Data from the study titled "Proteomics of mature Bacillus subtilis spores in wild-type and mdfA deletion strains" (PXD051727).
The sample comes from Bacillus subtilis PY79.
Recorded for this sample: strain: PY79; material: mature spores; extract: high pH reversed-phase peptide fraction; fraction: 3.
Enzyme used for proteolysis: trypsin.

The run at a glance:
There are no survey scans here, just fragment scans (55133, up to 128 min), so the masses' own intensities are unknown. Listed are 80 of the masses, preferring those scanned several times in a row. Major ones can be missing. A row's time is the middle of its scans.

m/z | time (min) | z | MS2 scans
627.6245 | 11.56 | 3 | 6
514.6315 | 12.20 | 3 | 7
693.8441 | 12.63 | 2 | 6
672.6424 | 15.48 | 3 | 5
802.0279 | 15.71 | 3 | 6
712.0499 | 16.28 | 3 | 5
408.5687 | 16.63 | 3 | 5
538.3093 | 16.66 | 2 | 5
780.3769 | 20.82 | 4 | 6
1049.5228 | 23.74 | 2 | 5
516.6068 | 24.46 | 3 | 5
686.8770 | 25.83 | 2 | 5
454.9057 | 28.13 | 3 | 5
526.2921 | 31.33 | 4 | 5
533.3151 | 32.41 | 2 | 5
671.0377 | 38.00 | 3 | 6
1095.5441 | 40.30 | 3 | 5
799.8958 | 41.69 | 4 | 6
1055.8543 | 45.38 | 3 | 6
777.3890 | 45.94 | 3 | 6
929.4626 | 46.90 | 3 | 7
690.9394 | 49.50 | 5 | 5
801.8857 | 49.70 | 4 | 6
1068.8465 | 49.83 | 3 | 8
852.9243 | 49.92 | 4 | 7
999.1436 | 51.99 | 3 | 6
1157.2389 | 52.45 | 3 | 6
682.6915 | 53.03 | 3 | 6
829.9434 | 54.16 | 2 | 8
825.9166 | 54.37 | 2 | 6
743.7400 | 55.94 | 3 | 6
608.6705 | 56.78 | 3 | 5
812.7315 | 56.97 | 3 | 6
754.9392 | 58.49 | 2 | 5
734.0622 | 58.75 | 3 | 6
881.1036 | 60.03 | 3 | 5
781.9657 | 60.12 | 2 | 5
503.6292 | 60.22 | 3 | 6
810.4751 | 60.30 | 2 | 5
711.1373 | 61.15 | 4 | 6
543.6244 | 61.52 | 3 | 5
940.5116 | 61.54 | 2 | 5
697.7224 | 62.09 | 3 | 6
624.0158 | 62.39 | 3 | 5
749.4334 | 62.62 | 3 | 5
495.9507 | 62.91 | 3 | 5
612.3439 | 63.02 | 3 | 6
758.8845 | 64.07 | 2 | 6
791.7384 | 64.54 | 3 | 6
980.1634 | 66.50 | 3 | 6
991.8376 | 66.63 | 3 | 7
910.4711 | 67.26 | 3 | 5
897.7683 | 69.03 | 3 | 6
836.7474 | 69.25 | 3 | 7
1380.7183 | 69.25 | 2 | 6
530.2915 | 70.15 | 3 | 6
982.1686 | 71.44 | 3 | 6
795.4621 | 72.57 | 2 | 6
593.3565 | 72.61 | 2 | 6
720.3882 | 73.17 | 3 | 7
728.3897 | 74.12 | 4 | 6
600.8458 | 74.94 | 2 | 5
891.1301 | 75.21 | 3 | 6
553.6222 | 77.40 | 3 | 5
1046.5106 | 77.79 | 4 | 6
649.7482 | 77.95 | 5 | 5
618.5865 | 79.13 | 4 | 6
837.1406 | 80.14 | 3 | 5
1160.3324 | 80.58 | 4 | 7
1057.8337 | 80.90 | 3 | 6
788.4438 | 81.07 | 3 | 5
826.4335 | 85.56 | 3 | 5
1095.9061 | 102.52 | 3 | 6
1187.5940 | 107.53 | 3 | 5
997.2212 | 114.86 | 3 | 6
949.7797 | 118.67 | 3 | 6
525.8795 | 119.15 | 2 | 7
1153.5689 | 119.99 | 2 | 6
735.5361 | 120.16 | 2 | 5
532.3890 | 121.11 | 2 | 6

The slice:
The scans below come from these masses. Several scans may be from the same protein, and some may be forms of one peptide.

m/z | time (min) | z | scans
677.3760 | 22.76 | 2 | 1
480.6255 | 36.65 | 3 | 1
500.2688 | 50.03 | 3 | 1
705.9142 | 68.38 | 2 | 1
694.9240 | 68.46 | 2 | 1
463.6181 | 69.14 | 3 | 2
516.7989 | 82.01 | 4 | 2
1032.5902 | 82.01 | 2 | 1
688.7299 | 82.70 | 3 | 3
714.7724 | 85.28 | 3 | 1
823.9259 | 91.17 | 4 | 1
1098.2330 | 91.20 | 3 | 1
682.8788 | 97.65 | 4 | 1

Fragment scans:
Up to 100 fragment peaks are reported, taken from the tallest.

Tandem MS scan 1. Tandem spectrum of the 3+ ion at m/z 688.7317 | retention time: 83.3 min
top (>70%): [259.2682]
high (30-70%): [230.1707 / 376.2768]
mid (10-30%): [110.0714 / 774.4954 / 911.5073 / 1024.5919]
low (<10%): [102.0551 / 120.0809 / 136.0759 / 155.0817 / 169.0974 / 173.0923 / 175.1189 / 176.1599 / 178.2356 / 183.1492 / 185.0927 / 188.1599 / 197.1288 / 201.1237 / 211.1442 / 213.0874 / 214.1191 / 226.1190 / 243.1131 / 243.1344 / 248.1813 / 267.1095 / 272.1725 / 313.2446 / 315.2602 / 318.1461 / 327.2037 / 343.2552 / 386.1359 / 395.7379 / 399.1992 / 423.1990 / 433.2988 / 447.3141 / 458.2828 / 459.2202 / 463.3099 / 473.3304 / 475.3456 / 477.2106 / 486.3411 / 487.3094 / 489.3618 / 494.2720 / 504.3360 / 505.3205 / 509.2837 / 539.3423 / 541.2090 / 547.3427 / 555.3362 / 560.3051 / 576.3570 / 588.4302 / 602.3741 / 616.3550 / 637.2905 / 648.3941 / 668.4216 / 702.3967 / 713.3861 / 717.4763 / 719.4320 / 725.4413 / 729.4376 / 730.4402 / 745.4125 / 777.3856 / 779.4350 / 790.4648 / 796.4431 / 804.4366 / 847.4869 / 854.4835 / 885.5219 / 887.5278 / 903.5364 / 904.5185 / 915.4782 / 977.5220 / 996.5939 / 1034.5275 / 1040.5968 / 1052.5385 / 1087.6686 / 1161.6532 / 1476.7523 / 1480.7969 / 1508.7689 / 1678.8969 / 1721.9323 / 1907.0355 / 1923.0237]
Peptide candidates:
* [+229.1629]-LPDIGEGIHEGEIVK[+229.1629] 99%
Protein: Dihydrolipoyllysine-residue acetyltransferase component of pyruvate dehydrogenase complex (pdhC, P21883)
Ions assigned: {"y1": 376.2768, "y2": 475.3456, "y3": 588.4302, "y4": 717.4763, "y5": 774.4954, "y6": 903.5364, "y7": 1040.5968, "y14": 1721.9323, "b1": 343.2552, "b3": 555.3362, "b4": 668.4216, "b5": 725.4413, "b6": 854.4835, "b7": 911.5073, "b8": 1024.5919, "b9": 1161.6532, "b12": 1476.7523, "y6-H2O": 885.5219, "y13-NH3²⁺": 804.4366, "a1": 315.2602, "a8": 996.5939, "imm(E)": 102.0551, "imm(H)": 110.0714, "intact tag": 230.1707}

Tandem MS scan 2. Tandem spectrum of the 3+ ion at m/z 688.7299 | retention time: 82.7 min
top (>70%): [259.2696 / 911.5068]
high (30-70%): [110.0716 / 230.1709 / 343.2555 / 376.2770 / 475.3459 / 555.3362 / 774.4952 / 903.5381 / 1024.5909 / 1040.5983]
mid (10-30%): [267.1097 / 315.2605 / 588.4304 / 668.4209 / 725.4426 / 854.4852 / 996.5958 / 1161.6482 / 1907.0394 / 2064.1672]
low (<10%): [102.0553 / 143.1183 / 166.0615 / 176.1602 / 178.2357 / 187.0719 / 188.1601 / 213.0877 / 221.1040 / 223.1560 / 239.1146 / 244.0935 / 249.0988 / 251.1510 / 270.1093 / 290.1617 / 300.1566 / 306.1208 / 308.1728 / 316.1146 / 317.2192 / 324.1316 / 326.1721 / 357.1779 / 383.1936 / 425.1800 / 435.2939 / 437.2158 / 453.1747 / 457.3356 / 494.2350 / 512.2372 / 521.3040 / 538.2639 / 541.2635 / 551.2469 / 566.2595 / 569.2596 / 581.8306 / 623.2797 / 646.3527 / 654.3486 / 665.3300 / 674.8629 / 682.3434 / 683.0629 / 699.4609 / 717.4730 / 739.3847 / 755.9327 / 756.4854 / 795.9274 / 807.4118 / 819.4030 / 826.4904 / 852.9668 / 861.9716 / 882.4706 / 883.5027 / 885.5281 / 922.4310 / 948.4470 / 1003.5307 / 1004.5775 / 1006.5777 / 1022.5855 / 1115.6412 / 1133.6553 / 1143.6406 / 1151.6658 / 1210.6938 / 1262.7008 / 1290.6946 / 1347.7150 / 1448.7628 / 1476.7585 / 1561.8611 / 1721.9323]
Same precursor as scan 1. Shared peaks include scan 1's y1, y2, y3, y4, y5, y6, y7 and y14.
Peptide candidates:
* [+229.1629]-LPDIGEGIHEGEIVK[+229.1629] 99%
Protein: Dihydrolipoyllysine-residue acetyltransferase component of pyruvate dehydrogenase complex (pdhC, P21883)
Ions assigned: {"y1": 376.2770, "y2": 475.3459, "y3": 588.4304, "y4": 717.4730, "y5": 774.4952, "y6": 903.5381, "y7": 1040.5983, "y9": 1210.6938, "y14": 1721.9323, "b1": 343.2555, "b3": 555.3362, "b4": 668.4209, "b5": 725.4426, "b6": 854.4852, "b7": 911.5068, "b8": 1024.5909, "b9": 1161.6482, "b10": 1290.6946, "b11": 1347.7150, "b12": 1476.7585, "y2-H2O": 457.3356, "y4-H2O": 699.4609, "y5-H2O": 756.4854, "y6-H2O": 885.5281, "y7-H2O": 1022.5855, "b8-H2O": 1006.5777, "b9-H2O": 1143.6406, "a1": 315.2605, "a6": 826.4904, "a8": 996.5958, "a9": 1133.6553, "a10": 1262.7008, "a12": 1448.7628, "prec-NH3³⁺": 683.0629, "int GE": 187.0719, "int PD": 213.0877, "int IH-CO": 223.1560, "int HE-CO": 239.1146, "int GEG": 244.0935, "int HE-H2O": 249.0988, "int IH": 251.1510, "int HE": 267.1097, "int IGE": 300.1566, "int HEG-H2O": 306.1208, "int GIH": 308.1728, "int EGE": 316.1146, "int HEG": 324.1316, "int PDI": 326.1721, "int IGEG": 357.1779, "int PDIG": 383.1936, "int EGIH": 437.2158, "int HEGE": 453.1747, "int PDIGE": 512.2372, "int PDIGEG": 569.2596, "imm(E)": 102.0553, "imm(H)": 110.0716, "intact tag": 230.1709}

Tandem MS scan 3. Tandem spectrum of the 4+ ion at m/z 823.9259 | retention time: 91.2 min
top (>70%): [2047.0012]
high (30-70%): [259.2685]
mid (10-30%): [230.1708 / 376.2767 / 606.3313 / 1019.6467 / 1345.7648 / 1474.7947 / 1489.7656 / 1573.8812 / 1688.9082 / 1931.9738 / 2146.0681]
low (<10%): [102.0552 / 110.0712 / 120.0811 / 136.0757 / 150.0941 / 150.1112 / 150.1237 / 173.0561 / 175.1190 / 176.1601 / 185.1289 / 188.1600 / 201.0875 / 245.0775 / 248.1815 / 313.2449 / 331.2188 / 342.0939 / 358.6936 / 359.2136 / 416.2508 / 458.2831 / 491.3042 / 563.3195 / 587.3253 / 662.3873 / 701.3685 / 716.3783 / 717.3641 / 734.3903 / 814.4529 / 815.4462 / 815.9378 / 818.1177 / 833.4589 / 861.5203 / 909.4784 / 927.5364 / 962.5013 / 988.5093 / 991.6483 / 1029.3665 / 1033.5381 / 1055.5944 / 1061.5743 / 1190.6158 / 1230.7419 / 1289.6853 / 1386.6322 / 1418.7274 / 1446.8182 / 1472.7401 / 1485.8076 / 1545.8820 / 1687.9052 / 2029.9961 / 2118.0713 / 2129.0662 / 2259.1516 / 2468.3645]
Peptide candidates:
* [+229.1629]-WFVK[+229.1629]PNDEVDEDDVLAEVQN[+0.9840]DK[+229.1629] 99%
Protein: Dihydrolipoyllysine-residue acetyltransferase component of pyruvate dehydrogenase complex (pdhC, P21883)
Ions assigned: {"y1": 376.2767, "y2": 491.3042, "y3": 606.3313, "y4": 734.3903, "y5": 833.4589, "y6": 962.5013, "y7": 1033.5381, "b1": 416.2508, "b2": 563.3195, "b3": 662.3873, "b4": 1019.6467, "b6": 1230.7419, "b7": 1345.7648, "b9": 1573.8812, "b10": 1688.9082, "b11²⁺": 909.4784, "y4-H2O": 716.3783, "y4-NH3": 717.3641, "y4-H2O²⁺": 358.6936, "y5-H2O": 815.4462, "b13-H2O": 2029.9961, "b14-H2O": 2129.0662, "a4": 991.6483, "a9": 1545.8820, "imm(E)": 102.0552, "imm(F)": 120.0811, "intact tag": 230.1708}

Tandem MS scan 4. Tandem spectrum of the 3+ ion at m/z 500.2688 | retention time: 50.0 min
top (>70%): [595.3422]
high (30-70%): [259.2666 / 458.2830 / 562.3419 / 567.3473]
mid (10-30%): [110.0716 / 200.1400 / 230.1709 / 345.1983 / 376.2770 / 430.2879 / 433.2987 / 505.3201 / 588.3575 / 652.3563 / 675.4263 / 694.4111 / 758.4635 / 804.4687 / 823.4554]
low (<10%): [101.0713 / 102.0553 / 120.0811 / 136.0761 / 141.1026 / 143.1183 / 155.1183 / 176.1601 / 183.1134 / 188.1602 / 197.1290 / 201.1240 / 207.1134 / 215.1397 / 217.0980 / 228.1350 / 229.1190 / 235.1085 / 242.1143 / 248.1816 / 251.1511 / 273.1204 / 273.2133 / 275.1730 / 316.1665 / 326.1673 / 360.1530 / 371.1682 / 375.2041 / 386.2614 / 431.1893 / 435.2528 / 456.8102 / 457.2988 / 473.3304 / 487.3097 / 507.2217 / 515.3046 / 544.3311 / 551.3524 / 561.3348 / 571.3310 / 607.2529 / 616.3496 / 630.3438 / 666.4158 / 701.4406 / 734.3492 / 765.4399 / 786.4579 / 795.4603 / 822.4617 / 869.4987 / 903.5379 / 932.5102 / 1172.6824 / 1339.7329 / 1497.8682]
Peptide candidates:
* NLFSSQGIM[+15.9949]EK[+229.1629] 80%
Protein: Small ribosomal subunit protein bS16 (rpsP, P21474), if the peptide is right
Ions assigned: {"y1": 376.2770, "y2": 505.3201, "y3": 652.3563, "y4": 765.4399, "y5": 822.4617, "b2": 228.1350, "b3": 375.2041, "b7": 734.3492, "y2-H2O": 487.3097, "y3-CH4SO": 588.3575, "y4-CH4SO": 701.4406, "y5-CH4SO": 758.4635, "y6-H2O": 932.5102, "a2": 200.1400, "imm(Q)": 101.0713, "imm(E)": 102.0553, "imm(F)": 120.0811, "intact tag": 230.1709}

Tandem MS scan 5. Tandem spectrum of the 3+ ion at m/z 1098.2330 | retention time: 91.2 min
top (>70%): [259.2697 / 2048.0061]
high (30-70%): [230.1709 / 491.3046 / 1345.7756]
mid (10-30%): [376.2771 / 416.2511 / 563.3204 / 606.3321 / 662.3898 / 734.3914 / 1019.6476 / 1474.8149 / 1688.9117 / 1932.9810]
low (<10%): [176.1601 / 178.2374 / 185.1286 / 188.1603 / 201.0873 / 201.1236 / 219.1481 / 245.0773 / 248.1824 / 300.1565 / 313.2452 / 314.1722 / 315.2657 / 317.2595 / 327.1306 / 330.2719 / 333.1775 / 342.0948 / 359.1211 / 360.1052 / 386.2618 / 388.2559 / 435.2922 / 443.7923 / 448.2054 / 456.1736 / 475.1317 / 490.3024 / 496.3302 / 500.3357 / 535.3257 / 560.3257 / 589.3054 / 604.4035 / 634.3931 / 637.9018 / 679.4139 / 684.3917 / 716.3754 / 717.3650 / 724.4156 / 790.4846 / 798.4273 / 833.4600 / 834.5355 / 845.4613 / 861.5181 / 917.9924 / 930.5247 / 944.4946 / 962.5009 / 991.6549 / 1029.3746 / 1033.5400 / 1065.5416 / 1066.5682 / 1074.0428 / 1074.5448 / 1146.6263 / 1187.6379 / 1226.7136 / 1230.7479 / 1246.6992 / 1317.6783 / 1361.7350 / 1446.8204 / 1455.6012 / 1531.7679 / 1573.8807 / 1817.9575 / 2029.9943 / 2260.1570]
The same neutral mass as scan 3, in a different charge state and at about the same time. Shared peaks include scan 3's b10, y1, y2, y3, y4, y5, y6 and y7.
Peptide candidates:
* [+229.1629]-WFVK[+229.1629]PNDEVDEDDVLAEVQN[+0.9840]DK[+229.1629] 99%
Protein: Dihydrolipoyllysine-residue acetyltransferase component of pyruvate dehydrogenase complex (pdhC, P21883)
Ions assigned: {"y1": 376.2771, "y2": 491.3046, "y3": 606.3321, "y4": 734.3914, "y5": 833.4600, "y6": 962.5009, "y7": 1033.5400, "y8": 1146.6263, "b1": 416.2511, "b2": 563.3204, "b3": 662.3898, "b4": 1019.6476, "b6": 1230.7479, "b7": 1345.7756, "b8": 1474.8149, "b9": 1573.8807, "b10": 1688.9117, "b11": 1817.9575, "b12": 1932.9810, "b13": 2048.0061, "b14²⁺": 1074.0428, "b15": 2260.1570, "y3-NH3": 589.3054, "y4-H2O": 716.3754, "y4-NH3": 717.3650, "y6-H2O": 944.4946, "b13-H2O": 2029.9943, "a1": 388.2559, "a2": 535.3257, "a3": 634.3931, "a4": 991.6549, "a8": 1446.8204, "int LA": 185.1286, "int AE": 201.0873, "int DE": 245.0773, "int AEV": 300.1565, "int LAE": 314.1722, "int PND": 327.1306, "int DED-H2O": 342.0948, "int NDE": 359.1211, "int DED": 360.1052, "int PNDE": 456.1736, "int DEDD": 475.1317, "int FVK[+229.1629]": 604.4035, "int K[+229.1629]PND": 684.3917, "intact tag": 230.1709}

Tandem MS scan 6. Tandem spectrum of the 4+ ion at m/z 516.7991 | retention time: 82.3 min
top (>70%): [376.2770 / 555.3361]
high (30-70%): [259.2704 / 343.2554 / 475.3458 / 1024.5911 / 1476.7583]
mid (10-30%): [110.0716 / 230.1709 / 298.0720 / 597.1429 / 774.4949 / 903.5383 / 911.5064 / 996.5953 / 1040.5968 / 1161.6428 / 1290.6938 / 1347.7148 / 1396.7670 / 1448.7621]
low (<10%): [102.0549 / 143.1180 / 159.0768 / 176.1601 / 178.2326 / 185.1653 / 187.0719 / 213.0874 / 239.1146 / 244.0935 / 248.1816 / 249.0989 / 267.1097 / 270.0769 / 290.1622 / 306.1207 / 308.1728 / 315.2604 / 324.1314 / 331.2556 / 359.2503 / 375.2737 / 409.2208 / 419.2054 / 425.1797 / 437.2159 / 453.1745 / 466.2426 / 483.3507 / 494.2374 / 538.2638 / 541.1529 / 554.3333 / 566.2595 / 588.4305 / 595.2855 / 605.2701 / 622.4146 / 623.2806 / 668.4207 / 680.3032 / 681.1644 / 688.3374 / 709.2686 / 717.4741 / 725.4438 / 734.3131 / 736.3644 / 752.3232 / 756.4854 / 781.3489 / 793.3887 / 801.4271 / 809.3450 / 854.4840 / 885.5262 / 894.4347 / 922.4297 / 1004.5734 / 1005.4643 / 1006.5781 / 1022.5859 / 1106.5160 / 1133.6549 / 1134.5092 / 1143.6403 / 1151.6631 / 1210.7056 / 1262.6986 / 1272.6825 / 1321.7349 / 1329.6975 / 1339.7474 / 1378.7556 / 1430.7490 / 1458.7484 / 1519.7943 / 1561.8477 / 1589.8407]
Same neutral mass as scan 2, at another charge and at about the same time. Shared peaks include that scan's y1, y2, y3, y4, y5, y6, y7 and y9.
Peptide candidates:
* [+229.1629]-LPDIGEGIHEGEIVK[+229.1629] 99%
Protein: Dihydrolipoyllysine-residue acetyltransferase component of pyruvate dehydrogenase complex (pdhC, P21883)
Ions assigned: {"y1": 376.2770, "y2": 475.3458, "y3": 588.4305, "y4": 717.4741, "y5": 774.4949, "y6": 903.5383, "y7": 1040.5968, "y9": 1210.7056, "y10": 1339.7474, "y11": 1396.7670, "b1": 343.2554, "b3": 555.3361, "b4": 668.4207, "b5": 725.4438, "b6": 854.4840, "b7": 911.5064, "b8": 1024.5911, "b9": 1161.6428, "b10": 1290.6938, "b11": 1347.7148, "b12": 1476.7583, "b13": 1589.8407, "y1-NH3": 359.2503, "y5-H2O": 756.4854, "y6-H2O": 885.5262, "y7-H2O": 1022.5859, "y10-H2O": 1321.7349, "y11-H2O": 1378.7556, "b8-H2O": 1006.5781, "b9-H2O": 1143.6403, "b10-H2O": 1272.6825, "b11-H2O": 1329.6975, "b12-H2O": 1458.7484, "a1": 315.2604, "a8": 996.5953, "a9": 1133.6549, "a10": 1262.6986, "a12": 1448.7621, "a13": 1561.8477, "int GE-CO": 159.0768, "int GE": 187.0719, "int PD": 213.0874, "int HE-CO": 239.1146, "int GEG": 244.0935, "int HE-H2O": 249.0989, "int HE": 267.1097, "int HEG-H2O": 306.1207, "int GIH": 308.1728, "int HEG": 324.1314, "int EGIH": 437.2159, "int HEGE": 453.1745, "imm(E)": 102.0549, "imm(H)": 110.0716, "intact tag": 230.1709}

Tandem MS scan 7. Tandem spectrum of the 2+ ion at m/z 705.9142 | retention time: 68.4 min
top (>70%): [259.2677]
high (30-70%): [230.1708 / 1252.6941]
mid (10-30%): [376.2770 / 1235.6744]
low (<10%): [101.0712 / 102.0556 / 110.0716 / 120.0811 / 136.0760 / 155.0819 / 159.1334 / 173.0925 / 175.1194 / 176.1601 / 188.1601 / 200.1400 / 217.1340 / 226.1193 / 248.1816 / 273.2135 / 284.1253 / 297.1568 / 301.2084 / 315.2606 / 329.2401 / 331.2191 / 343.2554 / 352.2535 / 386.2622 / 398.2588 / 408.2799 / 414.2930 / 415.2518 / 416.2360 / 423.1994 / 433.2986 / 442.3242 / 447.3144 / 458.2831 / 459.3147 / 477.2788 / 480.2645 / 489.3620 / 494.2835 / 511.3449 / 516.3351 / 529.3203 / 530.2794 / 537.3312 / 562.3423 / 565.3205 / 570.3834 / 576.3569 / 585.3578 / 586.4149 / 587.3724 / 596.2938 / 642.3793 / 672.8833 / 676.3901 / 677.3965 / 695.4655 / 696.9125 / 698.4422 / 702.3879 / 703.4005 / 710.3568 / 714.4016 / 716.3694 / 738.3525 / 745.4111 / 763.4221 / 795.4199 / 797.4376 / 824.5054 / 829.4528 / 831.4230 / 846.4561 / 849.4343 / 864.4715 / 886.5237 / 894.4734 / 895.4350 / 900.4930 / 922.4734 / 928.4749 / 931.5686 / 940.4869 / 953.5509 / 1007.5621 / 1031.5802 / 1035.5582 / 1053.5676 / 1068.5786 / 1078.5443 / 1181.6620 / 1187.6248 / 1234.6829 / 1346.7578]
Peptide candidates: unidentified

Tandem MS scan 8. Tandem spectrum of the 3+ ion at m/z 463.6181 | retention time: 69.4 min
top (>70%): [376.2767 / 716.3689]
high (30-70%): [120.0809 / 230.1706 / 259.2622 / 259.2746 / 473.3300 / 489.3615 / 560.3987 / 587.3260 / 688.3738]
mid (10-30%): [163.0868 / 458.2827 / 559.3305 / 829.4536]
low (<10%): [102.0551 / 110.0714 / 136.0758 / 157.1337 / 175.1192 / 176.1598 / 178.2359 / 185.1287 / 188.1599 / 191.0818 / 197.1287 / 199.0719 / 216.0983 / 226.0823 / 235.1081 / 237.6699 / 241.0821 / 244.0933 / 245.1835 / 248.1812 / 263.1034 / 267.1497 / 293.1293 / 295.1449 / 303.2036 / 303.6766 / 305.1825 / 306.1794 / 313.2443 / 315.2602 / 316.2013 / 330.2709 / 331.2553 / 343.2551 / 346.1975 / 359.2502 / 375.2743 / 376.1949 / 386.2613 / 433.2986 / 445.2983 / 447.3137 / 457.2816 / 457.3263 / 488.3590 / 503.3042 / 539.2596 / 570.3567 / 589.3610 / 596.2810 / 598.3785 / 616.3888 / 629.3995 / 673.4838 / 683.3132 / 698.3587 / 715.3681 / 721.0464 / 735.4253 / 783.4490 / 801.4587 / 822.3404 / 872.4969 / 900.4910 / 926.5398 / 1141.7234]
Peptide candidates:
* [+229.1629]-IDEELALK[+229.1629] 99%
Protein: Small ribosomal subunit protein bS16 (rpsP, P21474)
Ions assigned: {"y1": 376.2767, "y2": 489.3615, "y2²⁺": 245.1835, "y3": 560.3987, "y4": 673.4838, "b1": 343.2551, "b2": 458.2827, "b3": 587.3260, "b4": 716.3689, "b5": 829.4536, "b6": 900.4910, "y1-NH3": 359.2502, "y6-H2O²⁺": 457.2816, "b4-H2O": 698.3587, "a1": 315.2602, "a3": 559.3305, "a4": 688.3738, "a5": 801.4587, "a6": 872.4969, "int LA-CO": 157.1337, "int LA": 185.1287, "imm(E)": 102.0551, "intact tag": 230.1706}

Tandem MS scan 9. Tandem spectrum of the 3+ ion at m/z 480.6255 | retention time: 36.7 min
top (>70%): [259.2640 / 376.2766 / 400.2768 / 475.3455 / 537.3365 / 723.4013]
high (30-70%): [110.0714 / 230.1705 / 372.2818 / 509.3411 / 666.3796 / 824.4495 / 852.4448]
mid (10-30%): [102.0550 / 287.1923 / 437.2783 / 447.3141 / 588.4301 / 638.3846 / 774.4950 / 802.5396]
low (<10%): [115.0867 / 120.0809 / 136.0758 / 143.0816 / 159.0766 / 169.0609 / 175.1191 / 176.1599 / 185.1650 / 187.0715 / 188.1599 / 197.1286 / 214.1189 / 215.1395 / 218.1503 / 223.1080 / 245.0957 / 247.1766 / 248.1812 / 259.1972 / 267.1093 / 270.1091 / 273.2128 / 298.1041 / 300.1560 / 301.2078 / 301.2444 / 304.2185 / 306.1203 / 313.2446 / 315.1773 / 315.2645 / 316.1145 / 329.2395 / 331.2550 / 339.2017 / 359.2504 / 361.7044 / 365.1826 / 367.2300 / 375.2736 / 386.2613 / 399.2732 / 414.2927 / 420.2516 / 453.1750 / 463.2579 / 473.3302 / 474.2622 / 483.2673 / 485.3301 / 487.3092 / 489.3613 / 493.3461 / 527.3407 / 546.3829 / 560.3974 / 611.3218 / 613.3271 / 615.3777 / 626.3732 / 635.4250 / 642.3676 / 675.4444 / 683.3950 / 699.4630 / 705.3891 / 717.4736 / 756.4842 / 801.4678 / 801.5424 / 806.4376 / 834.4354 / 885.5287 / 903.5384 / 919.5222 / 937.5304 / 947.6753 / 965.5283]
Relative to scan 6, this peptide measures about 624.31 Da lighter. The peaks in common include that scan's y1, y2, y3, y4, y5 and y6. Moved by the same mass: that scan's b7 to 287.1923 (b1 here), b8 to 400.2768 (b2 here), b9 to 537.3365 (b3 here), b10 to 666.3796 (b4 here), b11 to 723.4013 (b5 here).
Peptide candidates:
* [+229.1629]-GIHEGEIVK[+229.1629] 99%
Protein: Dihydrolipoyllysine-residue acetyltransferase component of pyruvate dehydrogenase complex (pdhC, P21883)
Ions assigned: {"y1": 376.2766, "y2": 475.3455, "y3": 588.4301, "y4": 717.4736, "y5": 774.4950, "y6": 903.5384, "b1": 287.1923, "b2": 400.2768, "b3": 537.3365, "b4": 666.3796, "b5": 723.4013, "b6": 852.4448, "b7": 965.5283, "b7²⁺": 483.2673, "y1-NH3": 359.2504, "y4-H2O": 699.4630, "y5-H2O": 756.4842, "y6-H2O": 885.5287, "b5-H2O": 705.3891, "b6-H2O": 834.4354, "b7-H2O²⁺": 474.2622, "a1": 259.1972, "a2": 372.2818, "a3": 509.3411, "a4": 638.3846, "a6": 824.4495, "a7": 937.5304, "int EG-CO": 159.0766, "int EG-H2O": 169.0609, "int EG": 187.0715, "int HE": 267.1093, "int EGE-H2O": 298.1041, "int GEI": 300.1560, "int EGE": 316.1145, "int HEGE": 453.1750, "imm(E)": 102.0550, "imm(H)": 110.0714, "intact tag": 230.1705}

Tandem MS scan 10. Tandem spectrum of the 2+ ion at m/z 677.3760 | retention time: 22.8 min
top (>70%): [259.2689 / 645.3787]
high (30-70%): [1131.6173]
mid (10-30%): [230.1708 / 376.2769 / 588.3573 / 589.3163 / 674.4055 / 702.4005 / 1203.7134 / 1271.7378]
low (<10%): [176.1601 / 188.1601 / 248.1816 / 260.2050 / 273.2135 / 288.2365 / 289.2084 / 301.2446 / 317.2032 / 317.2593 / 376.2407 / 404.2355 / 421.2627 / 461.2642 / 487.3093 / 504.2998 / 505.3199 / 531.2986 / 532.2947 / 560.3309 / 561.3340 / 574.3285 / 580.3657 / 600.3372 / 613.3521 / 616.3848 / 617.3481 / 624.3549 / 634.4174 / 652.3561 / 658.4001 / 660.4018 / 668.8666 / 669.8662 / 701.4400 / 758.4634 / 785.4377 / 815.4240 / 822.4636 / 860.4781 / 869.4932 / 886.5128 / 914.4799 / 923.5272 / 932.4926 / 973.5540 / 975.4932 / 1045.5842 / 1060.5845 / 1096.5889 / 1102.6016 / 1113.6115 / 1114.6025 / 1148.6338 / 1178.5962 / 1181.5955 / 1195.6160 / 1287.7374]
Peptide candidates:
* [+229.1629]-SSQGIM[+15.9949]EK[+229.1629] 90%
Protein: Small ribosomal subunit protein bS16 (rpsP, P21474)
Ions assigned: {"y1": 376.2769, "y2": 505.3199, "y3": 652.3561, "y5": 822.4636, "b1": 317.2032, "b2": 404.2355, "b3": 532.2947, "b4": 589.3163, "b5": 702.4005, "y2-H2O": 487.3093, "y3-CH4SO": 588.3573, "y4-CH4SO": 701.4400, "y5-CH4SO": 758.4634, "y7-CH4SO": 973.5540, "b6-CH4SO": 785.4377, "b7-CH4SO": 914.4799, "a1": 289.2084, "a2": 376.2407, "a3": 504.2998, "a5": 674.4055, "prec-CH4SO²⁺": 645.3787, "prec-NH3²⁺": 668.8666, "intact tag": 230.1708}

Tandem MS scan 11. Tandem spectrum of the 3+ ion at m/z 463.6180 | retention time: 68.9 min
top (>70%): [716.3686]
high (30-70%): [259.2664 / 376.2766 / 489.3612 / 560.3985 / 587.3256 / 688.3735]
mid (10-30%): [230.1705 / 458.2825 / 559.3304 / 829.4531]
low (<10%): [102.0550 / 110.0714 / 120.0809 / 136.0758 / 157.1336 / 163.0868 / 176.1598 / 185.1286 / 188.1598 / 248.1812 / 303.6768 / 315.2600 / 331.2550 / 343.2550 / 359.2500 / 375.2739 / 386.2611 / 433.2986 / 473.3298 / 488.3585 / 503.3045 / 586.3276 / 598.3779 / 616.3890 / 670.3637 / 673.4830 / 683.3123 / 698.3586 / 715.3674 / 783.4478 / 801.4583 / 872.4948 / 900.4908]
Same precursor as scan 8. Recurring here: that scan's b3, b4, b5, b6, y1, y2, y3 and y4.
Peptide candidates:
* [+229.1629]-IDEELALK[+229.1629] 99%
Protein: Small ribosomal subunit protein bS16 (rpsP, P21474)
Ions assigned: {"y1": 376.2766, "y2": 489.3612, "y3": 560.3985, "y4": 673.4830, "b1": 343.2550, "b2": 458.2825, "b3": 587.3256, "b4": 716.3686, "b5": 829.4531, "b6": 900.4908, "y1-NH3": 359.2500, "b4-H2O": 698.3586, "a1": 315.2600, "a3": 559.3304, "a4": 688.3735, "a5": 801.4583, "a6": 872.4948, "int LA-CO": 157.1336, "int LA": 185.1286, "imm(E)": 102.0550, "intact tag": 230.1705}

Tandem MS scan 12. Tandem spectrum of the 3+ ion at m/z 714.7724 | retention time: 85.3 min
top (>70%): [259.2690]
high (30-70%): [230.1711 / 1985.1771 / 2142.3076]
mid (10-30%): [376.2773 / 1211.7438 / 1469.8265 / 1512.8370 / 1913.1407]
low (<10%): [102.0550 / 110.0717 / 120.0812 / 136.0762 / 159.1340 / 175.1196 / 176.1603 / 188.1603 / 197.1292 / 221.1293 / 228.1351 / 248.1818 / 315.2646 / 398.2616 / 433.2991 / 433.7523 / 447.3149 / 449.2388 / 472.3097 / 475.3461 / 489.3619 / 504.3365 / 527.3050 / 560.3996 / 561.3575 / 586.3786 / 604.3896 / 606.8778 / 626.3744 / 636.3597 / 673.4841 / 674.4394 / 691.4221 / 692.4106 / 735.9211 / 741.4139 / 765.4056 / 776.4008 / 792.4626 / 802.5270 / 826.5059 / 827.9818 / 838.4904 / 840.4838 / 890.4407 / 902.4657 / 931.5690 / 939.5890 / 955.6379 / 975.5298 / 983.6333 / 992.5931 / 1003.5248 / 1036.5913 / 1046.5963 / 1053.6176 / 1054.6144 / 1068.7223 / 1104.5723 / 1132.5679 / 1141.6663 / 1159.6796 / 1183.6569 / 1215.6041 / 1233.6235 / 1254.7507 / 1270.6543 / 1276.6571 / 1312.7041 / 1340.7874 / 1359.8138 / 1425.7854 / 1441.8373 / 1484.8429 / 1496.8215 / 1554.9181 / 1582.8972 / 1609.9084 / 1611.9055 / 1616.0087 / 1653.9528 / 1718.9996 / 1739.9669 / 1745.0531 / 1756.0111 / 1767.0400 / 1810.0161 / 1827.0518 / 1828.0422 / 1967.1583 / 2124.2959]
Relative to scan 8, this peptide measures about 753.46 Da heavier. Shared peaks include scan 8's y1, y2, y3 and y4. Moved by the same mass: that scan's b2 to 1211.7438 (b7 here), b3 to 1340.7874 (b8 here), b4 to 1469.8265 (b9 here), b6 to 1653.9528 (b11 here).
Peptide candidates:
* [+229.1629]-PAEVK[+229.1629]IDEELALK[+229.1629] 99%
Protein: Small ribosomal subunit protein bS16 (rpsP, P21474)
Ions assigned: {"y1": 376.2773, "y2": 489.3619, "y3": 560.3996, "y4": 673.4841, "y5": 802.5270, "y6": 931.5690, "y7": 1046.5963, "y8": 1159.6796, "y10": 1616.0087, "y11": 1745.0531, "b2": 398.2616, "b3": 527.3050, "b4": 626.3744, "b5": 983.6333, "b7": 1211.7438, "b8": 1340.7874, "b9": 1469.8265, "b11": 1653.9528, "b12": 1767.0400, "y8-H2O": 1141.6663, "a5": 955.6379, "a9": 1441.8373, "prec": 2142.3076, "int EVK[+229.1629]": 586.3786, "imm(E)": 102.0550, "intact tag": 230.1711}

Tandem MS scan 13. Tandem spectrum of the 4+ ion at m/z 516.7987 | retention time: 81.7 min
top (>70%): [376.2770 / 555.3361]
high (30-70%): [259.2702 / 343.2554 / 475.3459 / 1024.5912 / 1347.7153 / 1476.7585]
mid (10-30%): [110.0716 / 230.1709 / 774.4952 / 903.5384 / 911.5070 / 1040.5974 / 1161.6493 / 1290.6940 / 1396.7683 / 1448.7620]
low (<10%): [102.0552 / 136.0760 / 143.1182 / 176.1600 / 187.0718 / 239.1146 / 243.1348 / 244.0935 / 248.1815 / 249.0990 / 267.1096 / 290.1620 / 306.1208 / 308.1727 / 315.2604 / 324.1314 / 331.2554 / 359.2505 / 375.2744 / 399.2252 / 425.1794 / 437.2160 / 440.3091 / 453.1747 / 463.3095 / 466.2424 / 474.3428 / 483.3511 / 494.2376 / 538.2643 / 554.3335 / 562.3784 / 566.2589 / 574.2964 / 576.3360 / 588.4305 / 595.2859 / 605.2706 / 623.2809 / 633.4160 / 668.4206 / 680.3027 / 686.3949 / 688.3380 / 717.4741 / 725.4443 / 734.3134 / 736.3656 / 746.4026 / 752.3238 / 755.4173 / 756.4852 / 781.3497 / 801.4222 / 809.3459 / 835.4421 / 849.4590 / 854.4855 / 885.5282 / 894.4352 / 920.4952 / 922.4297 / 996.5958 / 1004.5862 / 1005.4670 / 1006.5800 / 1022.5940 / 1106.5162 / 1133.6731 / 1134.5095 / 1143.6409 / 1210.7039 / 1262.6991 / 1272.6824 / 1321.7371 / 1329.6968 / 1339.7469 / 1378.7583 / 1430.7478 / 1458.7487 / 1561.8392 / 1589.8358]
The same precursor as scan 6. Shared peaks include scan 6's y3, y4, y5, y6, y7, y9, y10 and y11.
Peptide candidates:
* [+229.1629]-LPDIGEGIHEGEIVK[+229.1629] 99%
Protein: Dihydrolipoyllysine-residue acetyltransferase component of pyruvate dehydrogenase complex (pdhC, P21883)
Ions assigned: {"y1": 376.2770, "y2": 475.3459, "y3": 588.4305, "y4": 717.4741, "y5": 774.4952, "y6": 903.5384, "y7": 1040.5974, "y9": 1210.7039, "y10": 1339.7469, "y11": 1396.7683, "b1": 343.2554, "b2": 440.3091, "b3": 555.3361, "b4": 668.4206, "b5": 725.4443, "b6": 854.4855, "b7": 911.5070, "b8": 1024.5912, "b9": 1161.6493, "b10": 1290.6940, "b11": 1347.7153, "b12": 1476.7585, "b13": 1589.8358, "y1-NH3": 359.2505, "y5-H2O": 756.4852, "y6-H2O": 885.5282, "y7-H2O": 1022.5940, "y10-H2O": 1321.7371, "y11-H2O": 1378.7583, "b8-H2O": 1006.5800, "b9-H2O": 1143.6409, "b10-H2O": 1272.6824, "b11-H2O": 1329.6968, "b12-H2O": 1458.7487, "a1": 315.2604, "a8": 996.5958, "a10": 1262.6991, "a12": 1448.7620, "a13": 1561.8392, "int GE": 187.0718, "int HE-CO": 239.1146, "int EI": 243.1348, "int GEG": 244.0935, "int HE-H2O": 249.0990, "int HE": 267.1096, "int HEG-H2O": 306.1208, "int GIH": 308.1727, "int HEG": 324.1314, "int GEIV": 399.2252, "int EGIH": 437.2160, "int HEGE": 453.1747, "imm(E)": 102.0552, "imm(H)": 110.0716, "intact tag": 230.1709}

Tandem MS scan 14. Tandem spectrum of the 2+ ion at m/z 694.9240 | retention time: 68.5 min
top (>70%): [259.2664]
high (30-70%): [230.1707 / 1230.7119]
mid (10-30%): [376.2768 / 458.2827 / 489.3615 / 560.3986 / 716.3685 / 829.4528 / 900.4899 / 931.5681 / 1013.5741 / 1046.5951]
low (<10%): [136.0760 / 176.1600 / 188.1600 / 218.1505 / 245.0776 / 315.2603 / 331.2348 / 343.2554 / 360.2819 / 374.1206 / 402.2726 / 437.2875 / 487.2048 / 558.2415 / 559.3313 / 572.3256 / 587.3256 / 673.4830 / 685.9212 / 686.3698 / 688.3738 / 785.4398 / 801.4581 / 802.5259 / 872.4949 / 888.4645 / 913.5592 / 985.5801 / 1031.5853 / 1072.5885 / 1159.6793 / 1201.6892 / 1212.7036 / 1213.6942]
Same neutral mass as scan 8, at another charge. Recurring here: scan 8's b3, b4, b5, b6, y1, y2, y3 and y4.
Peptide candidates:
* [+229.1629]-IDEELALK[+229.1629] 99%
Protein: Small ribosomal subunit protein bS16 (rpsP, P21474)
Ions assigned: {"y1": 376.2768, "y2": 489.3615, "y3": 560.3986, "y4": 673.4830, "y5": 802.5259, "y6": 931.5681, "y7": 1046.5951, "b1": 343.2554, "b2": 458.2827, "b3": 587.3256, "b4": 716.3685, "b5": 829.4528, "b6": 900.4899, "b7": 1013.5741, "y6-H2O": 913.5592, "a1": 315.2603, "a3": 559.3313, "a4": 688.3738, "a5": 801.4581, "a6": 872.4949, "a7": 985.5801, "prec-H2O²⁺": 685.9212, "int DE": 245.0776, "int DEE": 374.1206, "int DEEL": 487.2048, "intact tag": 230.1707}

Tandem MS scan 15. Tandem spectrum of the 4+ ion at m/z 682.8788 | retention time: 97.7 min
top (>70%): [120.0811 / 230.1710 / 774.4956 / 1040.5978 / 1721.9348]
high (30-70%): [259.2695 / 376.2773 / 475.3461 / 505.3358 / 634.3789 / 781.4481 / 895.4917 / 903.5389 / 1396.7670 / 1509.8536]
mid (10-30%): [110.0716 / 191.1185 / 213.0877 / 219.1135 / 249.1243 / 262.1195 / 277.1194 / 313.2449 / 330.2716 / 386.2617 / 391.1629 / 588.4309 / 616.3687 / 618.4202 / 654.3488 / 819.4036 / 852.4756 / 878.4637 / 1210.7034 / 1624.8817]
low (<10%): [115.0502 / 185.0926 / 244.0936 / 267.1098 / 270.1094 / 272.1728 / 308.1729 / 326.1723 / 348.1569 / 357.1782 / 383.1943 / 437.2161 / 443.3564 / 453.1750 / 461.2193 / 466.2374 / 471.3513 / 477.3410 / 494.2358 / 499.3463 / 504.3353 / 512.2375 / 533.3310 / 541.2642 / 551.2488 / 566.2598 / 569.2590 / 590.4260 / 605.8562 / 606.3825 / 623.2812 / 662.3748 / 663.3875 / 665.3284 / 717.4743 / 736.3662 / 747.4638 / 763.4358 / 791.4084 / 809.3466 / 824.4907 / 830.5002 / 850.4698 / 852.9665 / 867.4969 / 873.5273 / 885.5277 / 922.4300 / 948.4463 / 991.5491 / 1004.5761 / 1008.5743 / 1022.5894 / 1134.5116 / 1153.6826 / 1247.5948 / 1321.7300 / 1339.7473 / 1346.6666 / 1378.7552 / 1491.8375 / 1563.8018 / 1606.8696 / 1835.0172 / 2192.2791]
Against scan 1, this peptide measures about 664.31 Da heavier. Recurring here: that scan's y1, y2, y3, y4, y5, y6, y7 and y14.
Peptide candidates:
* [+42.0106]-AFEFK[+229.1629]LPDIGEGIHEGEIVK[+229.1629] 99%
Protein: Dihydrolipoyllysine-residue acetyltransferase component of pyruvate dehydrogenase complex (pdhC, P21883)
Ions assigned: {"y1": 376.2773, "y2": 475.3461, "y3": 588.4309, "y4": 717.4743, "y5": 774.4956, "y6": 903.5389, "y7": 1040.5978, "y8": 1153.6826, "y9": 1210.7034, "y9²⁺": 605.8562, "y10": 1339.7473, "y11": 1396.7670, "y12": 1509.8536, "y13": 1624.8817, "y14": 1721.9348, "y15": 1835.0172, "y16": 2192.2791, "y6-H2O": 885.5277, "y7-H2O": 1022.5894, "y10-H2O": 1321.7300, "y11-H2O": 1378.7552, "y12-H2O": 1491.8375, "y13-H2O": 1606.8696, "int PD-CO": 185.0926, "int PD": 213.0877, "int GEG": 244.0936, "int FE-CO": 249.1243, "int HE": 267.1098, "int FE": 277.1194, "int GIH": 308.1729, "int LPD": 326.1723, "int IGEG": 357.1782, "int PDIG": 383.1943, "int EGIH": 437.2161, "int K[+229.1629]L-CO": 443.3564, "int HEGE": 453.1750, "int K[+229.1629]L": 471.3513, "int FK[+229.1629]-CO": 477.3410, "int FK[+229.1629]": 505.3358, "int PDIGE": 512.2375, "int PDIGEG": 569.2590, "int EFK[+229.1629]-H2O": 616.3687, "int FK[+229.1629]L": 618.4202, "int EFK[+229.1629]": 634.3789, "int EFK[+229.1629]L": 747.4638, "int FEFK[+229.1629]": 781.4481, "imm(H)": 110.0716, "imm(F)": 120.0811, "intact tag": 230.1710}

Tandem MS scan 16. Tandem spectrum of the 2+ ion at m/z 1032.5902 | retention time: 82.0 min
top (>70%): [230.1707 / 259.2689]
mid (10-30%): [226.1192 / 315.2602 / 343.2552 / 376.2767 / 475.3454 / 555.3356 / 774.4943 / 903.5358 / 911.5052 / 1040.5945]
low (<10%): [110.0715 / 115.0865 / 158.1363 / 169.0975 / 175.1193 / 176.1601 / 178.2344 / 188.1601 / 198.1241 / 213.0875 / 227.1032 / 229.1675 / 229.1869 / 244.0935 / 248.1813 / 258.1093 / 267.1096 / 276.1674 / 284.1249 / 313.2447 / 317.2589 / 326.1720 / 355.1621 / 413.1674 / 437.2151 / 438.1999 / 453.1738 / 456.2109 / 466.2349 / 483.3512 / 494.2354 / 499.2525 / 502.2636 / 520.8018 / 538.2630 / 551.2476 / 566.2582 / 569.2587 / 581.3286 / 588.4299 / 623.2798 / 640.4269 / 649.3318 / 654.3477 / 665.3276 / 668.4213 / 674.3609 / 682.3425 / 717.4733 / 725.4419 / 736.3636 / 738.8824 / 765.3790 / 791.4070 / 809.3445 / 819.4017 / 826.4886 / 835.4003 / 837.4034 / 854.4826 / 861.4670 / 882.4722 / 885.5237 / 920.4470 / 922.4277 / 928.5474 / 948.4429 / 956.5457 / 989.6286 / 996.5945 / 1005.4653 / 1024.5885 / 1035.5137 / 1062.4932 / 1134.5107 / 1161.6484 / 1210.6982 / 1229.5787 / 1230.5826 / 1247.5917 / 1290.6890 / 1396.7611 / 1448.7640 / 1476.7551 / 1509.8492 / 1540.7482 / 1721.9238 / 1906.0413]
The same neutral mass as scan 13, at another charge and at about the same time. Shared peaks include scan 13's y2, y3, y4, y5, y6, y7, y9 and y11.
Peptide candidates:
* [+229.1629]-LPDIGEGIHEGEIVK[+229.1629] 99%
Protein: Dihydrolipoyllysine-residue acetyltransferase component of pyruvate dehydrogenase complex (pdhC, P21883)
Ions assigned: {"y1": 376.2767, "y2": 475.3454, "y3": 588.4299, "y4": 717.4733, "y5": 774.4943, "y6": 903.5358, "y7": 1040.5945, "y7²⁺": 520.8018, "y9": 1210.6982, "y11": 1396.7611, "y12": 1509.8492, "y14": 1721.9238, "y14²⁺": 861.4670, "b1": 343.2552, "b3": 555.3356, "b4": 668.4213, "b5": 725.4419, "b6": 854.4826, "b7": 911.5052, "b8": 1024.5885, "b9": 1161.6484, "b9²⁺": 581.3286, "b10": 1290.6890, "b11²⁺": 674.3609, "b12": 1476.7551, "b12²⁺": 738.8824, "y6-H2O": 885.5237, "a1": 315.2602, "a4": 640.4269, "a6": 826.4886, "a8": 996.5945, "a12": 1448.7640, "int GEG": 244.0935, "int PDI": 326.1720, "int EGIH": 437.2151, "int HEGE": 453.1738, "int PDIGEG": 569.2587, "imm(H)": 110.0715, "intact tag": 230.1707}

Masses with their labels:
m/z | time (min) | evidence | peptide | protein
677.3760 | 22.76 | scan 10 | [+229.1629]-SSQGIM[+15.9949]EK[+229.1629] | rpsP
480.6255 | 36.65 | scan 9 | [+229.1629]-GIHEGEIVK[+229.1629] | pdhC
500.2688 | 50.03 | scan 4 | NLFSSQGIM[+15.9949]EK[+229.1629] (uncertain) | rpsP, if the peptide is right
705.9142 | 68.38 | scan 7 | unlabelled | -
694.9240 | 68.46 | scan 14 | [+229.1629]-IDEELALK[+229.1629] | rpsP
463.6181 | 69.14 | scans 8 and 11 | [+229.1629]-IDEELALK[+229.1629] | rpsP
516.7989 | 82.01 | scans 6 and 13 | [+229.1629]-LPDIGEGIHEGEIVK[+229.1629] | pdhC
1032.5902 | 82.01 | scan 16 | [+229.1629]-LPDIGEGIHEGEIVK[+229.1629] | pdhC
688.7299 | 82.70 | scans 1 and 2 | [+229.1629]-LPDIGEGIHEGEIVK[+229.1629] | pdhC
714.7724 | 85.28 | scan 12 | [+229.1629]-PAEVK[+229.1629]IDEELALK[+229.1629] | rpsP
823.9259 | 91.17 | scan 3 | [+229.1629]-WFVK[+229.1629]PNDEVDEDDVLAEVQN[+0.9840]DK[+229.1629] | pdhC
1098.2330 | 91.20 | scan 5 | [+229.1629]-WFVK[+229.1629]PNDEVDEDDVLAEVQN[+0.9840]DK[+229.1629] | pdhC
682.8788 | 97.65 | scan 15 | [+42.0106]-AFEFK[+229.1629]LPDIGEGIHEGEIVK[+229.1629] | pdhC

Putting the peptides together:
- Scans 1, 2, 3, 5, 6, 9, 13, 15 and 16: 4 peptides of Dihydrolipoyllysine-residue acetyltransferase component of pyruvate dehydrogenase complex (pdhC, P21883). These scans cover residues 2-43 of its 442 residues.
- Scans 8, 10, 11, 12 and 14: 3 peptides of Small ribosomal subunit protein bS16 (rpsP, P21474). These scans cover residues 46-58 and 75-82 of its 90 residues. Scan 4 may belong here too.